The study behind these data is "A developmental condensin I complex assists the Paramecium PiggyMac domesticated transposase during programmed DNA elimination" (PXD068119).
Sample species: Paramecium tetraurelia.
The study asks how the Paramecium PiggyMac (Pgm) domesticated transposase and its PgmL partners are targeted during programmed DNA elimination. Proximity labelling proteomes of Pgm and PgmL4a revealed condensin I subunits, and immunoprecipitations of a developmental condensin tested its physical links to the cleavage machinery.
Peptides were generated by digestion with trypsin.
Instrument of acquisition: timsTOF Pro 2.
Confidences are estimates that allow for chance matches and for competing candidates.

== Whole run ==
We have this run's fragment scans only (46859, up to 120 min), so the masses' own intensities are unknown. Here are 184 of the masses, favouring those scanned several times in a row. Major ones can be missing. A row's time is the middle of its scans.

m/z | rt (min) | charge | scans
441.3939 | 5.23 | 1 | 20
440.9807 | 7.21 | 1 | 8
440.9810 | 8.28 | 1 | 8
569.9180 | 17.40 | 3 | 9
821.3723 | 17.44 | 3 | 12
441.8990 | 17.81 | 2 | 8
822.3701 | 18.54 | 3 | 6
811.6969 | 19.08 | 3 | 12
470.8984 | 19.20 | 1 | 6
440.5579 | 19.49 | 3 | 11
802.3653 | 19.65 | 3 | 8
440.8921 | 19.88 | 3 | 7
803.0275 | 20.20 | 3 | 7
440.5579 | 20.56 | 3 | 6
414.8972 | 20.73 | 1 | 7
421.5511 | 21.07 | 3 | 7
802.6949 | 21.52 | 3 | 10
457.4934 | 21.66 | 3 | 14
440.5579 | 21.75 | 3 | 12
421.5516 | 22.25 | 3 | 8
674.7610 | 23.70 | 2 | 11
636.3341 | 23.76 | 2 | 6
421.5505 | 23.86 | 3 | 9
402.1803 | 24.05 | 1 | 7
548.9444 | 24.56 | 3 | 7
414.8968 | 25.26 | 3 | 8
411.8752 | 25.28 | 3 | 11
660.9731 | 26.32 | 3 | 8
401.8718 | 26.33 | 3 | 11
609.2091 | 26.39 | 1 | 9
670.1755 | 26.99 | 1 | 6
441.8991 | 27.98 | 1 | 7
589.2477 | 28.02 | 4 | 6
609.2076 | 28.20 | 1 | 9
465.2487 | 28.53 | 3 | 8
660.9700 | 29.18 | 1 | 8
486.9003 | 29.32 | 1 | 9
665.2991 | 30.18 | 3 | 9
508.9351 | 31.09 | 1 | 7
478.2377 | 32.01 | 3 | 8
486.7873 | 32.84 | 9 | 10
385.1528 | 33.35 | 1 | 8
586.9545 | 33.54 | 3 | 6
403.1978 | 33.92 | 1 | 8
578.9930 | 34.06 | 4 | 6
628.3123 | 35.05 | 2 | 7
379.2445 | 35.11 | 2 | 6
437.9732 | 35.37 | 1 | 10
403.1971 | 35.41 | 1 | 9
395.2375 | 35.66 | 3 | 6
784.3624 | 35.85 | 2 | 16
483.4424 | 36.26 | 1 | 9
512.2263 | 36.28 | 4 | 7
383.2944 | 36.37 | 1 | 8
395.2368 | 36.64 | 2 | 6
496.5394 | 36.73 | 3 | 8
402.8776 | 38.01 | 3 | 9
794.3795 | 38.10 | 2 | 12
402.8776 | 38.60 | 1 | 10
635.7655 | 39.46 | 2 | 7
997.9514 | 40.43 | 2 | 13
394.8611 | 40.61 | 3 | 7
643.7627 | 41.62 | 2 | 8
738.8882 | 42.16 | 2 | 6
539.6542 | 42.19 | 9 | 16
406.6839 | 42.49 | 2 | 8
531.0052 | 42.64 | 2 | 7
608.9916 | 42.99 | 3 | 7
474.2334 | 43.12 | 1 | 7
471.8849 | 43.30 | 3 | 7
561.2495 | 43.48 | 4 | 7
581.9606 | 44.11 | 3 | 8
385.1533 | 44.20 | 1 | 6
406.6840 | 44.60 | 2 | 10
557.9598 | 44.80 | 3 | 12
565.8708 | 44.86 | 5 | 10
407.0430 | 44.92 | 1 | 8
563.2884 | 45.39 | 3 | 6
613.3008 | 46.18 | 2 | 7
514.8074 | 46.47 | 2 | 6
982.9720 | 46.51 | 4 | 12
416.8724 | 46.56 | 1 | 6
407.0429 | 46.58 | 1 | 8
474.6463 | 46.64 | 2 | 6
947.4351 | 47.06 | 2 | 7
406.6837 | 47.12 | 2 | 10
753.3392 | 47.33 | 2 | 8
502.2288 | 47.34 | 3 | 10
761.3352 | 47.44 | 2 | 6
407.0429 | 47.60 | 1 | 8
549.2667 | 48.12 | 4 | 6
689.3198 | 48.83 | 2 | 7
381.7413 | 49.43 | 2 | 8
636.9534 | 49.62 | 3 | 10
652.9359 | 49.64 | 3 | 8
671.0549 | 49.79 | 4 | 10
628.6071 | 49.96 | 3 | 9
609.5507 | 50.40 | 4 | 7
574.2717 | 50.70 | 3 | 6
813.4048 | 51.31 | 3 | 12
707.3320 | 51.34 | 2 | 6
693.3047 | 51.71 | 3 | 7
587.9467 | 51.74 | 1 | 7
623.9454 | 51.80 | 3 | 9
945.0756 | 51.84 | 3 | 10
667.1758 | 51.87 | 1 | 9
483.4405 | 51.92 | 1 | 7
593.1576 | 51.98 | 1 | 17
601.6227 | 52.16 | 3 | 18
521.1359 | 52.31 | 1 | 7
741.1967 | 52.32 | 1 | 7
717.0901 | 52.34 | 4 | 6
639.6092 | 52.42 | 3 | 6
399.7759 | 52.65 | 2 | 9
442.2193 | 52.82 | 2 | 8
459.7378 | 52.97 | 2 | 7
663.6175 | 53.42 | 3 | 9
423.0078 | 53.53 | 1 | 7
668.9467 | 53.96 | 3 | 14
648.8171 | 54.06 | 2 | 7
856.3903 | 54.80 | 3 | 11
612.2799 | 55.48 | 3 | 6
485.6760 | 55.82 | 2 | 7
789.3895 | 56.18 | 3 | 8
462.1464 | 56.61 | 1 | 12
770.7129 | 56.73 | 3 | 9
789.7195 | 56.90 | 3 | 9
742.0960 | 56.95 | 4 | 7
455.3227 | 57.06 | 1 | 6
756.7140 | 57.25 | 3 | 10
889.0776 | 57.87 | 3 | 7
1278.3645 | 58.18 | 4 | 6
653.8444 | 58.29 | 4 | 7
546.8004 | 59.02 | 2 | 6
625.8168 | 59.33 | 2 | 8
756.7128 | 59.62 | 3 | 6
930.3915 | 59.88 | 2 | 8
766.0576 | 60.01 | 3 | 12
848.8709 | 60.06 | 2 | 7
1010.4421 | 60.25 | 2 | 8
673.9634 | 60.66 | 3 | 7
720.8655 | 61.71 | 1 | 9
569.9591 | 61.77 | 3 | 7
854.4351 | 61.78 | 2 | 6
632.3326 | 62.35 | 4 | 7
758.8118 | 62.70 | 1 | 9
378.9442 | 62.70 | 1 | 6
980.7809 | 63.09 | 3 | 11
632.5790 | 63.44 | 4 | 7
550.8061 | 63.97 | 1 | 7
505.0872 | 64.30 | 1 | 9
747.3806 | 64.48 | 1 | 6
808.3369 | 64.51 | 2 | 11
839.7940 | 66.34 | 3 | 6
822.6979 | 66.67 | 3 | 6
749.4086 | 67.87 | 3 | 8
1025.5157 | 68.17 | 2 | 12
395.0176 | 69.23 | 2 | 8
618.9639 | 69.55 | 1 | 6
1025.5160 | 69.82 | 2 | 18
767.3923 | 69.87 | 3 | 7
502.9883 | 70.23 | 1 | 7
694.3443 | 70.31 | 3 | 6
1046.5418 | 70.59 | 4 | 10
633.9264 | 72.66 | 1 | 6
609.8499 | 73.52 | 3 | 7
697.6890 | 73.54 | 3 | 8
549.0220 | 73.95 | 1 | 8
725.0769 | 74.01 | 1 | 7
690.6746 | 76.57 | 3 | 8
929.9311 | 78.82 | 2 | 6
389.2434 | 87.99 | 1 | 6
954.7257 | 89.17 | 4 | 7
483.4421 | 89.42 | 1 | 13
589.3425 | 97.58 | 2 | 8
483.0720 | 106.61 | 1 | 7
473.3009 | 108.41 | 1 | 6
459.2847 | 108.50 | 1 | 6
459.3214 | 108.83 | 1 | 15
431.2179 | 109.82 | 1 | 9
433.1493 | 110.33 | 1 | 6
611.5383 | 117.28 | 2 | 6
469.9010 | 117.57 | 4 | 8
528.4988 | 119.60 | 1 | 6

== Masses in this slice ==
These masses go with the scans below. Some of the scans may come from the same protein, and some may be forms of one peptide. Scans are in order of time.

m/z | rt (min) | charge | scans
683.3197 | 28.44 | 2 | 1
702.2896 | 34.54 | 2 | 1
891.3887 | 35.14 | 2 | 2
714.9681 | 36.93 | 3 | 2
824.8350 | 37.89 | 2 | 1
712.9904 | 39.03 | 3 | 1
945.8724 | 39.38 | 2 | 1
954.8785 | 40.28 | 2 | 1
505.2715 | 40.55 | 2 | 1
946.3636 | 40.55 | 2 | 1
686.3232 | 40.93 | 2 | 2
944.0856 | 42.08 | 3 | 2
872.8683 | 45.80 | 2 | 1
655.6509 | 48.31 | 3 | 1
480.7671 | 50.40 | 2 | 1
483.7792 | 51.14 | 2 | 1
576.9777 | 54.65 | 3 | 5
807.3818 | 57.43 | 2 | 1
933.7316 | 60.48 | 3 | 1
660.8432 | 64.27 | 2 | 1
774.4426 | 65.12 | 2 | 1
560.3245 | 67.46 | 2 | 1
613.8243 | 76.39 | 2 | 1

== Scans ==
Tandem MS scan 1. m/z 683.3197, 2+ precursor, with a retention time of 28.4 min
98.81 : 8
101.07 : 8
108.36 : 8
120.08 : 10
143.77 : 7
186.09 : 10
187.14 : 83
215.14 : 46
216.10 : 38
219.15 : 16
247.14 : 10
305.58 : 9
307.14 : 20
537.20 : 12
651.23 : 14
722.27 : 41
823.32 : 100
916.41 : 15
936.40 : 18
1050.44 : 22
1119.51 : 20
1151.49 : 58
Annotated peaks: 307.14 [y2] | 651.23 [y5] | 722.27 [y6] | 823.32 [y7] | 936.40 [y8] | 1050.44 [y9] | 1151.49 [y10] | 215.14 [b2] | 187.14 [a2] | 186.09 [internal-AN] | 216.10 [internal-TN]
Proposed peptide: TLTNLTANDDC(cam)K - 0.50 / TITNLTANDDC(cam)K - 0.50
The I/L forms fit the peaks equally well.
Source protein: 51A surface protein (Q94710)

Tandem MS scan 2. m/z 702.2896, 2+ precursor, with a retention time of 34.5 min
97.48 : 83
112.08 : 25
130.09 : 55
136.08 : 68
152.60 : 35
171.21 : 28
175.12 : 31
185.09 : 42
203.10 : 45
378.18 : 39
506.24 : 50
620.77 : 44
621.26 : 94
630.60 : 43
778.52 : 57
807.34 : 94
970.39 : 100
Annotated peaks: 378.18 [y3] | 506.24 [y5] | 621.26 [y6] | 807.34 [y7] | 970.39 [y8] | 203.10 [b2] | 130.09 [y1-17] | 185.09 [b2-18] | 136.08 [imm. Y]
Proposed peptide: TTAC(cam)YWDGAAC(cam)K - 0.99
Source protein: 51A surface protein (Q94710)

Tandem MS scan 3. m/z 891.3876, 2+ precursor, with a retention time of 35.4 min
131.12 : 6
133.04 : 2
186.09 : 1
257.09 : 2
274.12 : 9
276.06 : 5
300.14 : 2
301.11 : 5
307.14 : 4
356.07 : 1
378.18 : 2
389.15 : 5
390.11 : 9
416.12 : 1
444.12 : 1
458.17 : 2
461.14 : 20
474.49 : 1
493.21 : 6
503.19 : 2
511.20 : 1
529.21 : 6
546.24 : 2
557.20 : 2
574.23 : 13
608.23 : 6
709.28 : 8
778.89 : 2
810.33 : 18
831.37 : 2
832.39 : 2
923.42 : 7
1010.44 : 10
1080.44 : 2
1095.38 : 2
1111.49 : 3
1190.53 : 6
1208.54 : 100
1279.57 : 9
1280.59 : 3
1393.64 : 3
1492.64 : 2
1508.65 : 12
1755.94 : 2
Annotated peaks: 307.14 [y2] | 378.18 [y3] | 493.21 [y4] | 608.23 [y5] | 709.28 [y6] | 810.33 [y7] | 923.42 [y8] | 1010.44 [y9] | 1111.49 [y10] | 1208.54 [y11] | 1279.57 [y12] | 1393.64 [y13] | 1508.65 [y14] | 274.12 [b2] | 389.15 [b3] | 503.19 [b4] | 574.23 [b5] | 1190.53 [y11-18] | 557.20 [b5-17] | 546.24 [a5] | 186.09 [internal-NA] | 276.06 [internal-C(cam)D] | 301.11 [internal-DNA] | 390.11 [internal-C(cam)DN] | 461.14 [internal-C(cam)DNA] | 133.04 [imm. C(cam)]
Proposed peptide: IC(cam)DNAPTSLTTDDAC(cam)K - 0.99
Source protein: 51A surface protein (Q94710)

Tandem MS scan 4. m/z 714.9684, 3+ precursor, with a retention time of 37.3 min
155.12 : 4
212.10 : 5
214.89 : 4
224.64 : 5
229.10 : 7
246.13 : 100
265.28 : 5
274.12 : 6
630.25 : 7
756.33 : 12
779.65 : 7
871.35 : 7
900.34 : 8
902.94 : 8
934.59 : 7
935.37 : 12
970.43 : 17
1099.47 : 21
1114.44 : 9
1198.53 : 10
Annotated peaks: 756.33 [y6] | 871.35 [y7] | 970.43 [y8] | 1099.47 [y9] | 1198.53 [y10] | 935.37 [y16^2] | 274.12 [b2] | 630.25 [b6-18] | 246.13 [a2]
Proposed peptide: C(cam)ITDGTHC(cam)VEVDAC(cam)NTYK - 0.90
Source protein: 51A surface protein (Q94710)

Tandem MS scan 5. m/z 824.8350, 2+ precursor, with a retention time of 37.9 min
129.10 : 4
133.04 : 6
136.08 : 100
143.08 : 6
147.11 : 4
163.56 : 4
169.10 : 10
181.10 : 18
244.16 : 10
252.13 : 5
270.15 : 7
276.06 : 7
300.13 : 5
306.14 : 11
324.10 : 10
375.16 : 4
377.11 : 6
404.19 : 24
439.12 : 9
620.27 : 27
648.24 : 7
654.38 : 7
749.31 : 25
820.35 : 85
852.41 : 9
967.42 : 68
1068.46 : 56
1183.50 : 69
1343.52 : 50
Annotated peaks: 147.11 [y1] | 244.16 [y2] | 404.19 [y3] | 620.27 [y5] | 749.31 [y6] | 820.35 [y7] | 967.42 [y8] | 1068.46 [y9] | 1183.50 [y10] | 1343.52 [y11] | 143.08 [b2] | 306.14 [b3] | 129.10 [y1-18] | 276.06 [internal-C(cam)D] | 324.10 [internal-YC(cam)] | 377.11 [internal-C(cam)DT] | 439.12 [internal-YC(cam)D] | 133.04 [imm. C(cam)] | 136.08 [imm. Y]
Proposed peptide: AAYC(cam)DTFAETDC(cam)PK - 0.99
Source protein: 51A surface protein (Q94710)

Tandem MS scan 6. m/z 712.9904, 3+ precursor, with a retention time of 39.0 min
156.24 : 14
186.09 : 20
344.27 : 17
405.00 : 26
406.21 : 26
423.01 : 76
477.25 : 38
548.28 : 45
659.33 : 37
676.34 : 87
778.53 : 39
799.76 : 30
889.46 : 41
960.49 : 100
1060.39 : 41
Annotated peaks: 406.21 [y3] | 477.25 [y4] | 548.28 [y5] | 676.34 [y6] | 889.46 [y8] | 960.49 [y9] | 1060.39 [b12-18] | 186.09 [internal-AN]
Proposed peptide: SGGGC(cam)VANGAC(cam)SVANVQAAC(cam)VK - 0.90
Source protein: 51A surface protein (Q94710)

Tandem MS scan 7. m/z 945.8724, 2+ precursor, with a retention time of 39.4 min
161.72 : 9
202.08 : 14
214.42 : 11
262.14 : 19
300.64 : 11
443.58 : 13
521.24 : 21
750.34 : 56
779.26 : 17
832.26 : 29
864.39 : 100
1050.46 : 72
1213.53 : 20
Annotated peaks: 262.14 [y2] | 521.24 [y4] | 750.34 [y7] | 864.39 [y8] | 1050.46 [y9] | 1213.53 [y10] | 202.08 [b2]
Proposed peptide: NSSGGDC(cam)YWNGTAC(cam)VDK - 0.90
Source protein: 51A surface protein (Q94710)

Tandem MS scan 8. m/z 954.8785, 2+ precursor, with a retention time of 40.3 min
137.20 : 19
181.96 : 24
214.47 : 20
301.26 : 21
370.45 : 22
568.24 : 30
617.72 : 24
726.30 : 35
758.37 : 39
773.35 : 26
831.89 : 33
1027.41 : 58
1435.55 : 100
Annotated peaks: 568.24 [y5] | 726.30 [y7] | 1027.41 [y9] | 1435.55 [y12]
Proposed peptide: NSSGQTC(cam)FWDSASSSC(cam)K - 0.90
Source protein: 51A surface protein (Q94710)

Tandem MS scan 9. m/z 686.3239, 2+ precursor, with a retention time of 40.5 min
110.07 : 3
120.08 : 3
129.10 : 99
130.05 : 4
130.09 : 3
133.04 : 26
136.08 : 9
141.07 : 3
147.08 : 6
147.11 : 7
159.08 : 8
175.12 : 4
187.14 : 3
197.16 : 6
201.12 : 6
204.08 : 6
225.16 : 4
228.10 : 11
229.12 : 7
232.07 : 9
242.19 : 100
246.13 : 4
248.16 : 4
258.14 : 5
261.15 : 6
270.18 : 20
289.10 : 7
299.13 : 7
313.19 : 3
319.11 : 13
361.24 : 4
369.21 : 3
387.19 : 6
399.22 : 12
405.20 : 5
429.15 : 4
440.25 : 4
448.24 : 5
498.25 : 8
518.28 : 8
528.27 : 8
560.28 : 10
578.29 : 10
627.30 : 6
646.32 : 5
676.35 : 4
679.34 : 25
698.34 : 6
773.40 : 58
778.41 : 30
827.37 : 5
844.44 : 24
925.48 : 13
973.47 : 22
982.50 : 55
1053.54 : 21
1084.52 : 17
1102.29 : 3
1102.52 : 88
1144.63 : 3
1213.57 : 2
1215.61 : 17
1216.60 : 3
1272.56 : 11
Annotated peaks: 147.11 [y1] | 248.16 [y2] | 361.24 [y3] | 578.29 [y5] | 679.34 [y6] | 778.41 [y7] | 925.48 [y8] | 982.50 [y9] | 1053.54 [y10] | 1213.57 [y11] | 159.08 [b2] | 319.11 [b3] | 129.10 [y1-18] | 130.09 [y1-17] | 141.07 [b2-18] | 429.15 [b5-18] | 258.14 [internal-VTG] | 289.10 [internal-C(cam)AG] | 120.08 [imm. F] | 133.04 [imm. C(cam)]
Proposed peptide: SAC(cam)AGFVTGC(cam)ITK - 0.99
Source protein: 51A surface protein (Q94710)

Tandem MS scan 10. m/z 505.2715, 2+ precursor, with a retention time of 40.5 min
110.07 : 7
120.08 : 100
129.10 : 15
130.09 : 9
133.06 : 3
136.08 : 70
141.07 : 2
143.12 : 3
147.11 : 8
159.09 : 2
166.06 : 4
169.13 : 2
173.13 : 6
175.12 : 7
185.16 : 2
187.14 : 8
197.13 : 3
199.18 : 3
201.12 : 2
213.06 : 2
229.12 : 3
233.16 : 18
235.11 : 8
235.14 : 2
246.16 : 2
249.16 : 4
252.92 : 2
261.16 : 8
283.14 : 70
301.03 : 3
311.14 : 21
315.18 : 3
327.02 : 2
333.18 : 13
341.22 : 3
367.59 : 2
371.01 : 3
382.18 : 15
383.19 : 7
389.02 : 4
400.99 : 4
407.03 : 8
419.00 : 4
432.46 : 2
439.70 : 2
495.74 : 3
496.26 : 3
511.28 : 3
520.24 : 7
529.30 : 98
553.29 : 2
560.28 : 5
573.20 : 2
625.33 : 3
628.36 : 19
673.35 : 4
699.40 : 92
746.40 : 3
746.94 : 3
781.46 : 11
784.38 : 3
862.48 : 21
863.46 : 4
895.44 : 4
Annotated peaks: 147.11 [y1] | 333.18 [y3] | 529.30 [y5] | 628.36 [y6] | 699.40 [y7] | 862.48 [y8] | 311.14 [b2] | 382.18 [b3] | 129.10 [y1-18] | 130.09 [y1-17] | 511.28 [y5-18] | 560.28 [b5-18] | 283.14 [a2] | 496.26 [precursor-18^2] | 169.13 [internal-VP-28] | 197.13 [internal-VP] | 235.11 [internal-YA] | 383.19 [internal-PVGE] | 120.08 [imm. F] | 136.08 [imm. Y]
Proposed peptide: FYAVPVGEK - 0.99
Source protein: AMP-dependent synthetase/ligase domain-containing protein (GSPATT00005296001, A0BPS9)

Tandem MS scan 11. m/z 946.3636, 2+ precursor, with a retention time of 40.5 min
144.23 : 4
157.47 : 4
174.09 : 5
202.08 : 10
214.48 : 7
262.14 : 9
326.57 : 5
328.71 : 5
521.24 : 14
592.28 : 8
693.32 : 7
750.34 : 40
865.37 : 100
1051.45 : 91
Relative to scan 7, the neutral mass is about 0.98 Da heavier. Shared peaks include scan 7's b2, y2, y4 and y7. Moved by the same mass: that scan's y8 to 865.37, y9 to 1051.45.
Annotated peaks: 262.14 [y2] | 521.24 [y4] | 592.28 [y5] | 693.32 [y6] | 750.34 [y7] | 865.37 [y8] | 1051.45 [y9] | 202.08 [b2] | 174.09 [a2]
Proposed peptide: NSSGGDC(cam)YWN(deam)GTAC(cam)VDK - 0.90
Source protein: 51A surface protein (Q94710)

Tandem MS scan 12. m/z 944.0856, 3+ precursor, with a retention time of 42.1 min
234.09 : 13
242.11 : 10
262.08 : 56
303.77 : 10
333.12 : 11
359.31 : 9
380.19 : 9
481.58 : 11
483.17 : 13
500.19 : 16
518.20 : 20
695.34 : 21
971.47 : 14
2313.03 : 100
Annotated peaks: 695.34 [y6] | 971.47 [y8] | 2313.03 [y20] | 262.08 [b2] | 333.12 [b3] | 518.20 [b5] | 500.19 [b5-18] | 234.09 [a2]
Proposed peptide: TC(cam)ANAPTTNNTHDLC(cam)TSYLSTC(cam)TVK - 0.60
Source protein: 51A surface protein (Q94710), if the peptide is right

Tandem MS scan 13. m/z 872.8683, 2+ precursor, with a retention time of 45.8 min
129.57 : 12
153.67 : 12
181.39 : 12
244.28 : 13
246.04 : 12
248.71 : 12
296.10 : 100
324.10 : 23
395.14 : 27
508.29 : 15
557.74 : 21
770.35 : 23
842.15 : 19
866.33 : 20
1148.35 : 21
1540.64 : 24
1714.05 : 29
Annotated peaks: 770.35 [y7] | 324.10 [b2] | 395.14 [b3] | 296.10 [a2]
Proposed peptide: C(cam)YATSSFASGAC(cam)TSFK - 0.60
Source protein: 51A surface protein (Q94710), if the peptide is right

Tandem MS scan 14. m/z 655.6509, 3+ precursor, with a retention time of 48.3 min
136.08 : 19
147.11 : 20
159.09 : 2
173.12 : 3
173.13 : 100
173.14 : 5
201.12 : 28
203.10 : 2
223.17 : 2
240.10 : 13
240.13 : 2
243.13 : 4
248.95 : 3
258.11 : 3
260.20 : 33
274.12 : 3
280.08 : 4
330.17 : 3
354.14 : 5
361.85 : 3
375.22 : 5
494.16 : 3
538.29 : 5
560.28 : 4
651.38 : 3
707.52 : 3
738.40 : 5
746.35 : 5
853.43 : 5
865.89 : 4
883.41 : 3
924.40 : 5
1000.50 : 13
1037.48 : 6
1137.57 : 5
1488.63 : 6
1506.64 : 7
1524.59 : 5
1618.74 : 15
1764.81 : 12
Annotated peaks: 147.11 [y1] | 260.20 [y2] | 375.22 [y3] | 538.29 [y4] | 738.40 [y6] | 853.43 [y7] | 1000.50 [y8] | 1137.57 [y9] | 1764.81 [y14] | 201.12 [b2] | 330.17 [b3] | 560.28 [y9-18^2] | 1618.74 [y13-17] | 173.13 [a2] | 240.10 [internal-EQ-18] | 243.13 [internal-LE] | 258.11 [internal-EQ] | 136.08 [imm. Y]
Proposed peptide: SLEQQNQHFDSLYDIK - 0.99
Source protein: Myb-like domain-containing protein (GSPATT00003029001, A0DYE4)

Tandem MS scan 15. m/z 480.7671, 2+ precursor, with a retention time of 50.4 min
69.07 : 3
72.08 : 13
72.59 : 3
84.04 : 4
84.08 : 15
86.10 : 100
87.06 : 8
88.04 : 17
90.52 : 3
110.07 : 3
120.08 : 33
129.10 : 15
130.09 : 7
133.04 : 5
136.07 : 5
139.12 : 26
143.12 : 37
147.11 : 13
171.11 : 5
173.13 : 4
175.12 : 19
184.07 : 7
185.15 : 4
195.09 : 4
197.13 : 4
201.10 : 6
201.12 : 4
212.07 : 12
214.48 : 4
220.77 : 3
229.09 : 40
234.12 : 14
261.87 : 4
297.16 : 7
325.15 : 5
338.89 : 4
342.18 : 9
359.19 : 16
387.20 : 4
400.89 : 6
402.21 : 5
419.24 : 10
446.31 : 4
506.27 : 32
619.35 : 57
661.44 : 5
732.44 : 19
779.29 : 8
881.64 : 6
Annotated peaks: 175.12 [y1] | 419.24 [y3] | 506.27 [y4] | 619.35 [y5] | 732.44 [y6] | 229.09 [b2] | 342.18 [b3] | 402.21 [y3-17] | 212.07 [b2-17] | 325.15 [b3-17] | 87.06 [a1] | 201.10 [a2] | 173.13 [internal-LS-28] | 201.12 [internal-LS] | 86.10 [imm. L/I] | 120.08 [imm. F]
Proposed peptide: NNILSPFR - 0.99
Source protein: H-type lectin domain-containing protein (GSPATT00024646001, A0E9E8)

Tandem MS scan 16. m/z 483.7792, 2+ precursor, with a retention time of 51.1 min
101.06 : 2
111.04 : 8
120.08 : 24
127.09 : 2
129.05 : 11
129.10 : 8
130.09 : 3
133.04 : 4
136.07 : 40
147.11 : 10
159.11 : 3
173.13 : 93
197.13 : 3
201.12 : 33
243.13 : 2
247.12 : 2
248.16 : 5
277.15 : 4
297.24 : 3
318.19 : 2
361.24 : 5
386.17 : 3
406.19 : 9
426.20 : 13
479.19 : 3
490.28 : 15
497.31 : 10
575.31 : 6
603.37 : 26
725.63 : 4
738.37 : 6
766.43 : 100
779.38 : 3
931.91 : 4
Annotated peaks: 147.11 [y1] | 248.16 [y2] | 361.24 [y3] | 490.28 [y4] | 603.37 [y5] | 766.43 [y6] | 201.12 [b2] | 129.10 [y1-18] | 130.09 [y1-17] | 173.13 [a2] | 243.13 [internal-LE] | 277.15 [internal-LY] | 406.19 [internal-YLE] | 136.07 [imm. Y]
Proposed peptide: SLYLELTK - 0.99
Source protein: Uncharacterized protein (GSPATT00003915001, A0ECM9)

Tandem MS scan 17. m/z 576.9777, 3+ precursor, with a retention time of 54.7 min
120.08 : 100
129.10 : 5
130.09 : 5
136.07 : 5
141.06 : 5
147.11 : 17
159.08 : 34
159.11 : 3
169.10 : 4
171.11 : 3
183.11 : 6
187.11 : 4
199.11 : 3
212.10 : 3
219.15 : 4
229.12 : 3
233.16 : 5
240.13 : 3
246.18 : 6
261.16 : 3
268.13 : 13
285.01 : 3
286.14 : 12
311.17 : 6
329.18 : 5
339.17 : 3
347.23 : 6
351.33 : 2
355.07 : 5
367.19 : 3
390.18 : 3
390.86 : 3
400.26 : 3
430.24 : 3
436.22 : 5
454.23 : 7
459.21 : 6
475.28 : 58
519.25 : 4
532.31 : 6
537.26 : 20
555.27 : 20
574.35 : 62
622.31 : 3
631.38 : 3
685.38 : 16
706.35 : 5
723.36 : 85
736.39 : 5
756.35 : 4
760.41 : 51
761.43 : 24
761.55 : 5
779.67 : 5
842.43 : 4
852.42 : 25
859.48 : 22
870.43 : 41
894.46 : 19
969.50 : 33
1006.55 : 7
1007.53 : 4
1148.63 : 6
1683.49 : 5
Annotated peaks: none made
Proposed peptide: unidentified

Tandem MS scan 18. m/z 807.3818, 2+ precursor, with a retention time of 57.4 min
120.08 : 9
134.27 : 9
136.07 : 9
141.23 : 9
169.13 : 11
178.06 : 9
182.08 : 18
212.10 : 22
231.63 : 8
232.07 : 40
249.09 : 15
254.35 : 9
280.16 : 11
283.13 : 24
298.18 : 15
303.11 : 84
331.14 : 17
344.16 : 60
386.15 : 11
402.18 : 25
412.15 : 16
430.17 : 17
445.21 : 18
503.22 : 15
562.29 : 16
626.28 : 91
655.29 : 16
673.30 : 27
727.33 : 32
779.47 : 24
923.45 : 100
Annotated peaks: 182.08 [y1] | 283.13 [y2] | 430.17 [y3] | 626.28 [y5] | 727.33 [y6] | 923.45 [y8] | 232.07 [b2] | 303.11 [b3] | 402.18 [b4] | 412.15 [y3-18] | 562.29 [y5-64] | 673.30 [b7-18] | 249.09 [internal-M(ox)T] | 280.16 [internal-TPV-18] | 298.18 [internal-TPV] | 331.14 [internal-C(cam)AV] | 344.16 [internal-PVM(ox)] | 445.21 [internal-TPVM(ox)] | 136.07 [imm. Y]
Proposed peptide: AC(cam)AVSTTPVTPVM(ox)TY - 0.99
Source protein: 51A surface protein (Q94710)

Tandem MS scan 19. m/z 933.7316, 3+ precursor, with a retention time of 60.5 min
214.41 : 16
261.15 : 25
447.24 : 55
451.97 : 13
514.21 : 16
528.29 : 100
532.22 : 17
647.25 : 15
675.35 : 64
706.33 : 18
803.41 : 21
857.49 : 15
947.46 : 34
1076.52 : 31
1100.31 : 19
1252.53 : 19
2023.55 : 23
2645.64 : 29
Annotated peaks: 261.15 [y2] | 447.24 [y3] | 706.33 [y5] | 947.46 [y7] | 1076.52 [y8] | 532.22 [b6] | 647.25 [b7] | 514.21 [b6-18]
Proposed peptide: TGGGC(cam)VDSGNNC(cam)SDQTLEIQC(cam)VWNK - 0.90
Source protein: 51A surface protein (Q94710)

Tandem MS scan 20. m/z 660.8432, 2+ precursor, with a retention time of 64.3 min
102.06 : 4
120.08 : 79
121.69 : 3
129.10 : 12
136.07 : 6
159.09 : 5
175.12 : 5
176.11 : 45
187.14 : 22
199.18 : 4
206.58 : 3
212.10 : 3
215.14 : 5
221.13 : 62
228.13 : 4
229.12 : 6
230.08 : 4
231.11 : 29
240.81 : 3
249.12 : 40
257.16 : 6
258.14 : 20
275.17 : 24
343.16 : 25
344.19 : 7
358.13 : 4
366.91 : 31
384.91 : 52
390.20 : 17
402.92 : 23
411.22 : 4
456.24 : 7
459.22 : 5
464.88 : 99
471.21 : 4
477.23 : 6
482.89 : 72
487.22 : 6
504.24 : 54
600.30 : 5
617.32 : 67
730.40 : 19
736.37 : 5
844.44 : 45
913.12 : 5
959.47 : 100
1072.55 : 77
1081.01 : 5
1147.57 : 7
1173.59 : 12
Annotated peaks: 275.17 [y2] | 390.20 [y3] | 504.24 [y4] | 617.32 [y5] | 730.40 [y6] | 844.44 [y7] | 959.47 [y8] | 1072.55 [y9] | 1173.59 [y10] | 249.12 [b2] | 477.23 [b4] | 129.10 [y1-18] | 257.16 [y2-18] | 258.14 [y2-17] | 487.22 [y4-17] | 600.30 [y5-17] | 231.11 [b2-18] | 344.19 [b3-18] | 459.22 [b4-18] | 221.13 [a2] | 187.14 [internal-TI-28] | 215.14 [internal-TI] | 228.13 [internal-NI] | 229.12 [internal-ID] | 230.08 [internal-DN] | 343.16 [internal-IDN] | 358.13 [internal-NDQ] | 456.24 [internal-IDNI] | 120.08 [imm. F]
Proposed peptide: FTIDNILNDQK - 0.99
Source protein: Myb-like domain-containing protein (GSPATT00003029001, A0DYE4)

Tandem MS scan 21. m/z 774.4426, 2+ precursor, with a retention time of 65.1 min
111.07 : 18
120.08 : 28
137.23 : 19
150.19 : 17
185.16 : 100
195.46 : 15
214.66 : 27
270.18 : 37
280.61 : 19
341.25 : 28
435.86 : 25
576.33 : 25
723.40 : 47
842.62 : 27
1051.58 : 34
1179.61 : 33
Annotated peaks: 576.33 [y5] | 723.40 [y6] | 1051.58 [y9] | 270.18 [b3] | 185.16 [a2] | 120.08 [imm. F]
Proposed peptide: VIGVQNTLFTIQSK - 0.90
Source protein: H-type lectin domain-containing protein (GSPATT00024646001, A0E9E8)

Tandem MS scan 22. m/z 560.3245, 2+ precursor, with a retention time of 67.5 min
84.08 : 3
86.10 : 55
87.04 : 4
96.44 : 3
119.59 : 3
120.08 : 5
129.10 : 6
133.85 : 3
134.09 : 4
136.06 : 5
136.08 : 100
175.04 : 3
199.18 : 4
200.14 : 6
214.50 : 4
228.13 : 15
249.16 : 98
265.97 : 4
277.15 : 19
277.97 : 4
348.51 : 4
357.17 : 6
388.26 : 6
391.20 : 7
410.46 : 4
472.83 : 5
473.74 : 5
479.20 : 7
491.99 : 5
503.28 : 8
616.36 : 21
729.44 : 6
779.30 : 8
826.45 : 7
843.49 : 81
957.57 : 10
Annotated peaks: 503.28 [y4] | 616.36 [y5] | 729.44 [y6] | 843.49 [y7] | 277.15 [b2] | 391.20 [b3] | 129.10 [y1-18] | 249.16 [a2] | 200.14 [internal-IN-28] | 228.13 [internal-IN] | 357.17 [internal-LDQ] | 84.08 [imm. K-17] | 86.10 [imm. L/I] | 136.08 [imm. Y]
Proposed peptide: YINLLDQLK - 0.99
Source protein: Uncharacterized protein (GSPATT00003915001, A0ECM9)

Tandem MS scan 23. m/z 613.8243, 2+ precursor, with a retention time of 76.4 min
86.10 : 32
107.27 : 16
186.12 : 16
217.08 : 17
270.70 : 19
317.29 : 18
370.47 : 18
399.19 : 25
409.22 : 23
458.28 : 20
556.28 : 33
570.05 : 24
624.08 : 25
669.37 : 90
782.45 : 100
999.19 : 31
Annotated peaks: 409.22 [y3] | 556.28 [y4] | 669.37 [y5] | 782.45 [y6] | 217.08 [a2] | 86.10 [imm. L/I]
Proposed peptide: EDSLLIFAYR - 0.90
Source protein: Myb-like domain-containing protein (GSPATT00003029001, A0DYE4)

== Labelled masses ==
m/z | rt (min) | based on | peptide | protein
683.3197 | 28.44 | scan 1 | TLTNLTANDDC(cam)K (I or L uncertain) | 51A surface protein (Q94710)
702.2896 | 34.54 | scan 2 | TTAC(cam)YWDGAAC(cam)K | 51A surface protein (Q94710)
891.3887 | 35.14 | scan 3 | IC(cam)DNAPTSLTTDDAC(cam)K | 51A surface protein (Q94710)
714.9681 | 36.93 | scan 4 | C(cam)ITDGTHC(cam)VEVDAC(cam)NTYK | 51A surface protein (Q94710)
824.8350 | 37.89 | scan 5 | AAYC(cam)DTFAETDC(cam)PK | 51A surface protein (Q94710)
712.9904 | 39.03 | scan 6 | SGGGC(cam)VANGAC(cam)SVANVQAAC(cam)VK | 51A surface protein (Q94710)
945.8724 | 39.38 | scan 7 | NSSGGDC(cam)YWNGTAC(cam)VDK | 51A surface protein (Q94710)
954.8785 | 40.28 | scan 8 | NSSGQTC(cam)FWDSASSSC(cam)K | 51A surface protein (Q94710)
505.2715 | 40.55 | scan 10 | FYAVPVGEK | AMP-dependent synthetase/ligase domain-containing protein (A0BPS9)
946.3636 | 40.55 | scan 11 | NSSGGDC(cam)YWN(deam)GTAC(cam)VDK | 51A surface protein (Q94710)
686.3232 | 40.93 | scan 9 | SAC(cam)AGFVTGC(cam)ITK | 51A surface protein (Q94710)
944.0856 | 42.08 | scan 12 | TC(cam)ANAPTTNNTHDLC(cam)TSYLSTC(cam)TVK (uncertain) | 51A surface protein (Q94710), if the peptide is right
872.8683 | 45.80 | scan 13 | C(cam)YATSSFASGAC(cam)TSFK (uncertain) | 51A surface protein (Q94710), if the peptide is right
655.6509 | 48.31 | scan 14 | SLEQQNQHFDSLYDIK | Myb-like domain-containing protein (A0DYE4)
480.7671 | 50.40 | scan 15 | NNILSPFR | H-type lectin domain-containing protein (A0E9E8)
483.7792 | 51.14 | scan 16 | SLYLELTK | Uncharacterized protein (A0ECM9)
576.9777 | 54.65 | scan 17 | unassigned | -
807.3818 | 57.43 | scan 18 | AC(cam)AVSTTPVTPVM(ox)TY | 51A surface protein (Q94710)
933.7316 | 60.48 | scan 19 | TGGGC(cam)VDSGNNC(cam)SDQTLEIQC(cam)VWNK | 51A surface protein (Q94710)
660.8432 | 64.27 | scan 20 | FTIDNILNDQK | Myb-like domain-containing protein (A0DYE4)
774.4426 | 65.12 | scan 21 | VIGVQNTLFTIQSK | H-type lectin domain-containing protein (A0E9E8)
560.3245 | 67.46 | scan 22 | YINLLDQLK | Uncharacterized protein (A0ECM9)
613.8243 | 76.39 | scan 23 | EDSLLIFAYR | Myb-like domain-containing protein (A0DYE4)

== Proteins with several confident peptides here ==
- Scans 1, 2, 3, 4, 5, 6, 7, 8, 9, 11, 18 and 19: 11 peptides of 51A surface protein (Q94710). These scans cover residues 52-80, 124-141, 194-218, 221-232, 235-250, 284-300, 313-347, 446-462 and 882-893 of its 2717 residues. Scans 12 and 13 may belong here too.
- Scans 14, 20 and 23: 3 peptides of Myb-like domain-containing protein (GSPATT00003029001, A0DYE4). These scans cover residues 143-152, 289-299 and 377-392 of its 400 residues.
- Scans 15 and 21: 2 peptides of H-type lectin domain-containing protein (GSPATT00024646001, A0E9E8). These scans cover residues 133-146 and 218-225 of its 385 residues.
- Scans 16 and 22: 2 peptides of Uncharacterized protein (GSPATT00003915001, A0ECM9). These scans cover residues 104-111 and 140-148 of its 192 residues.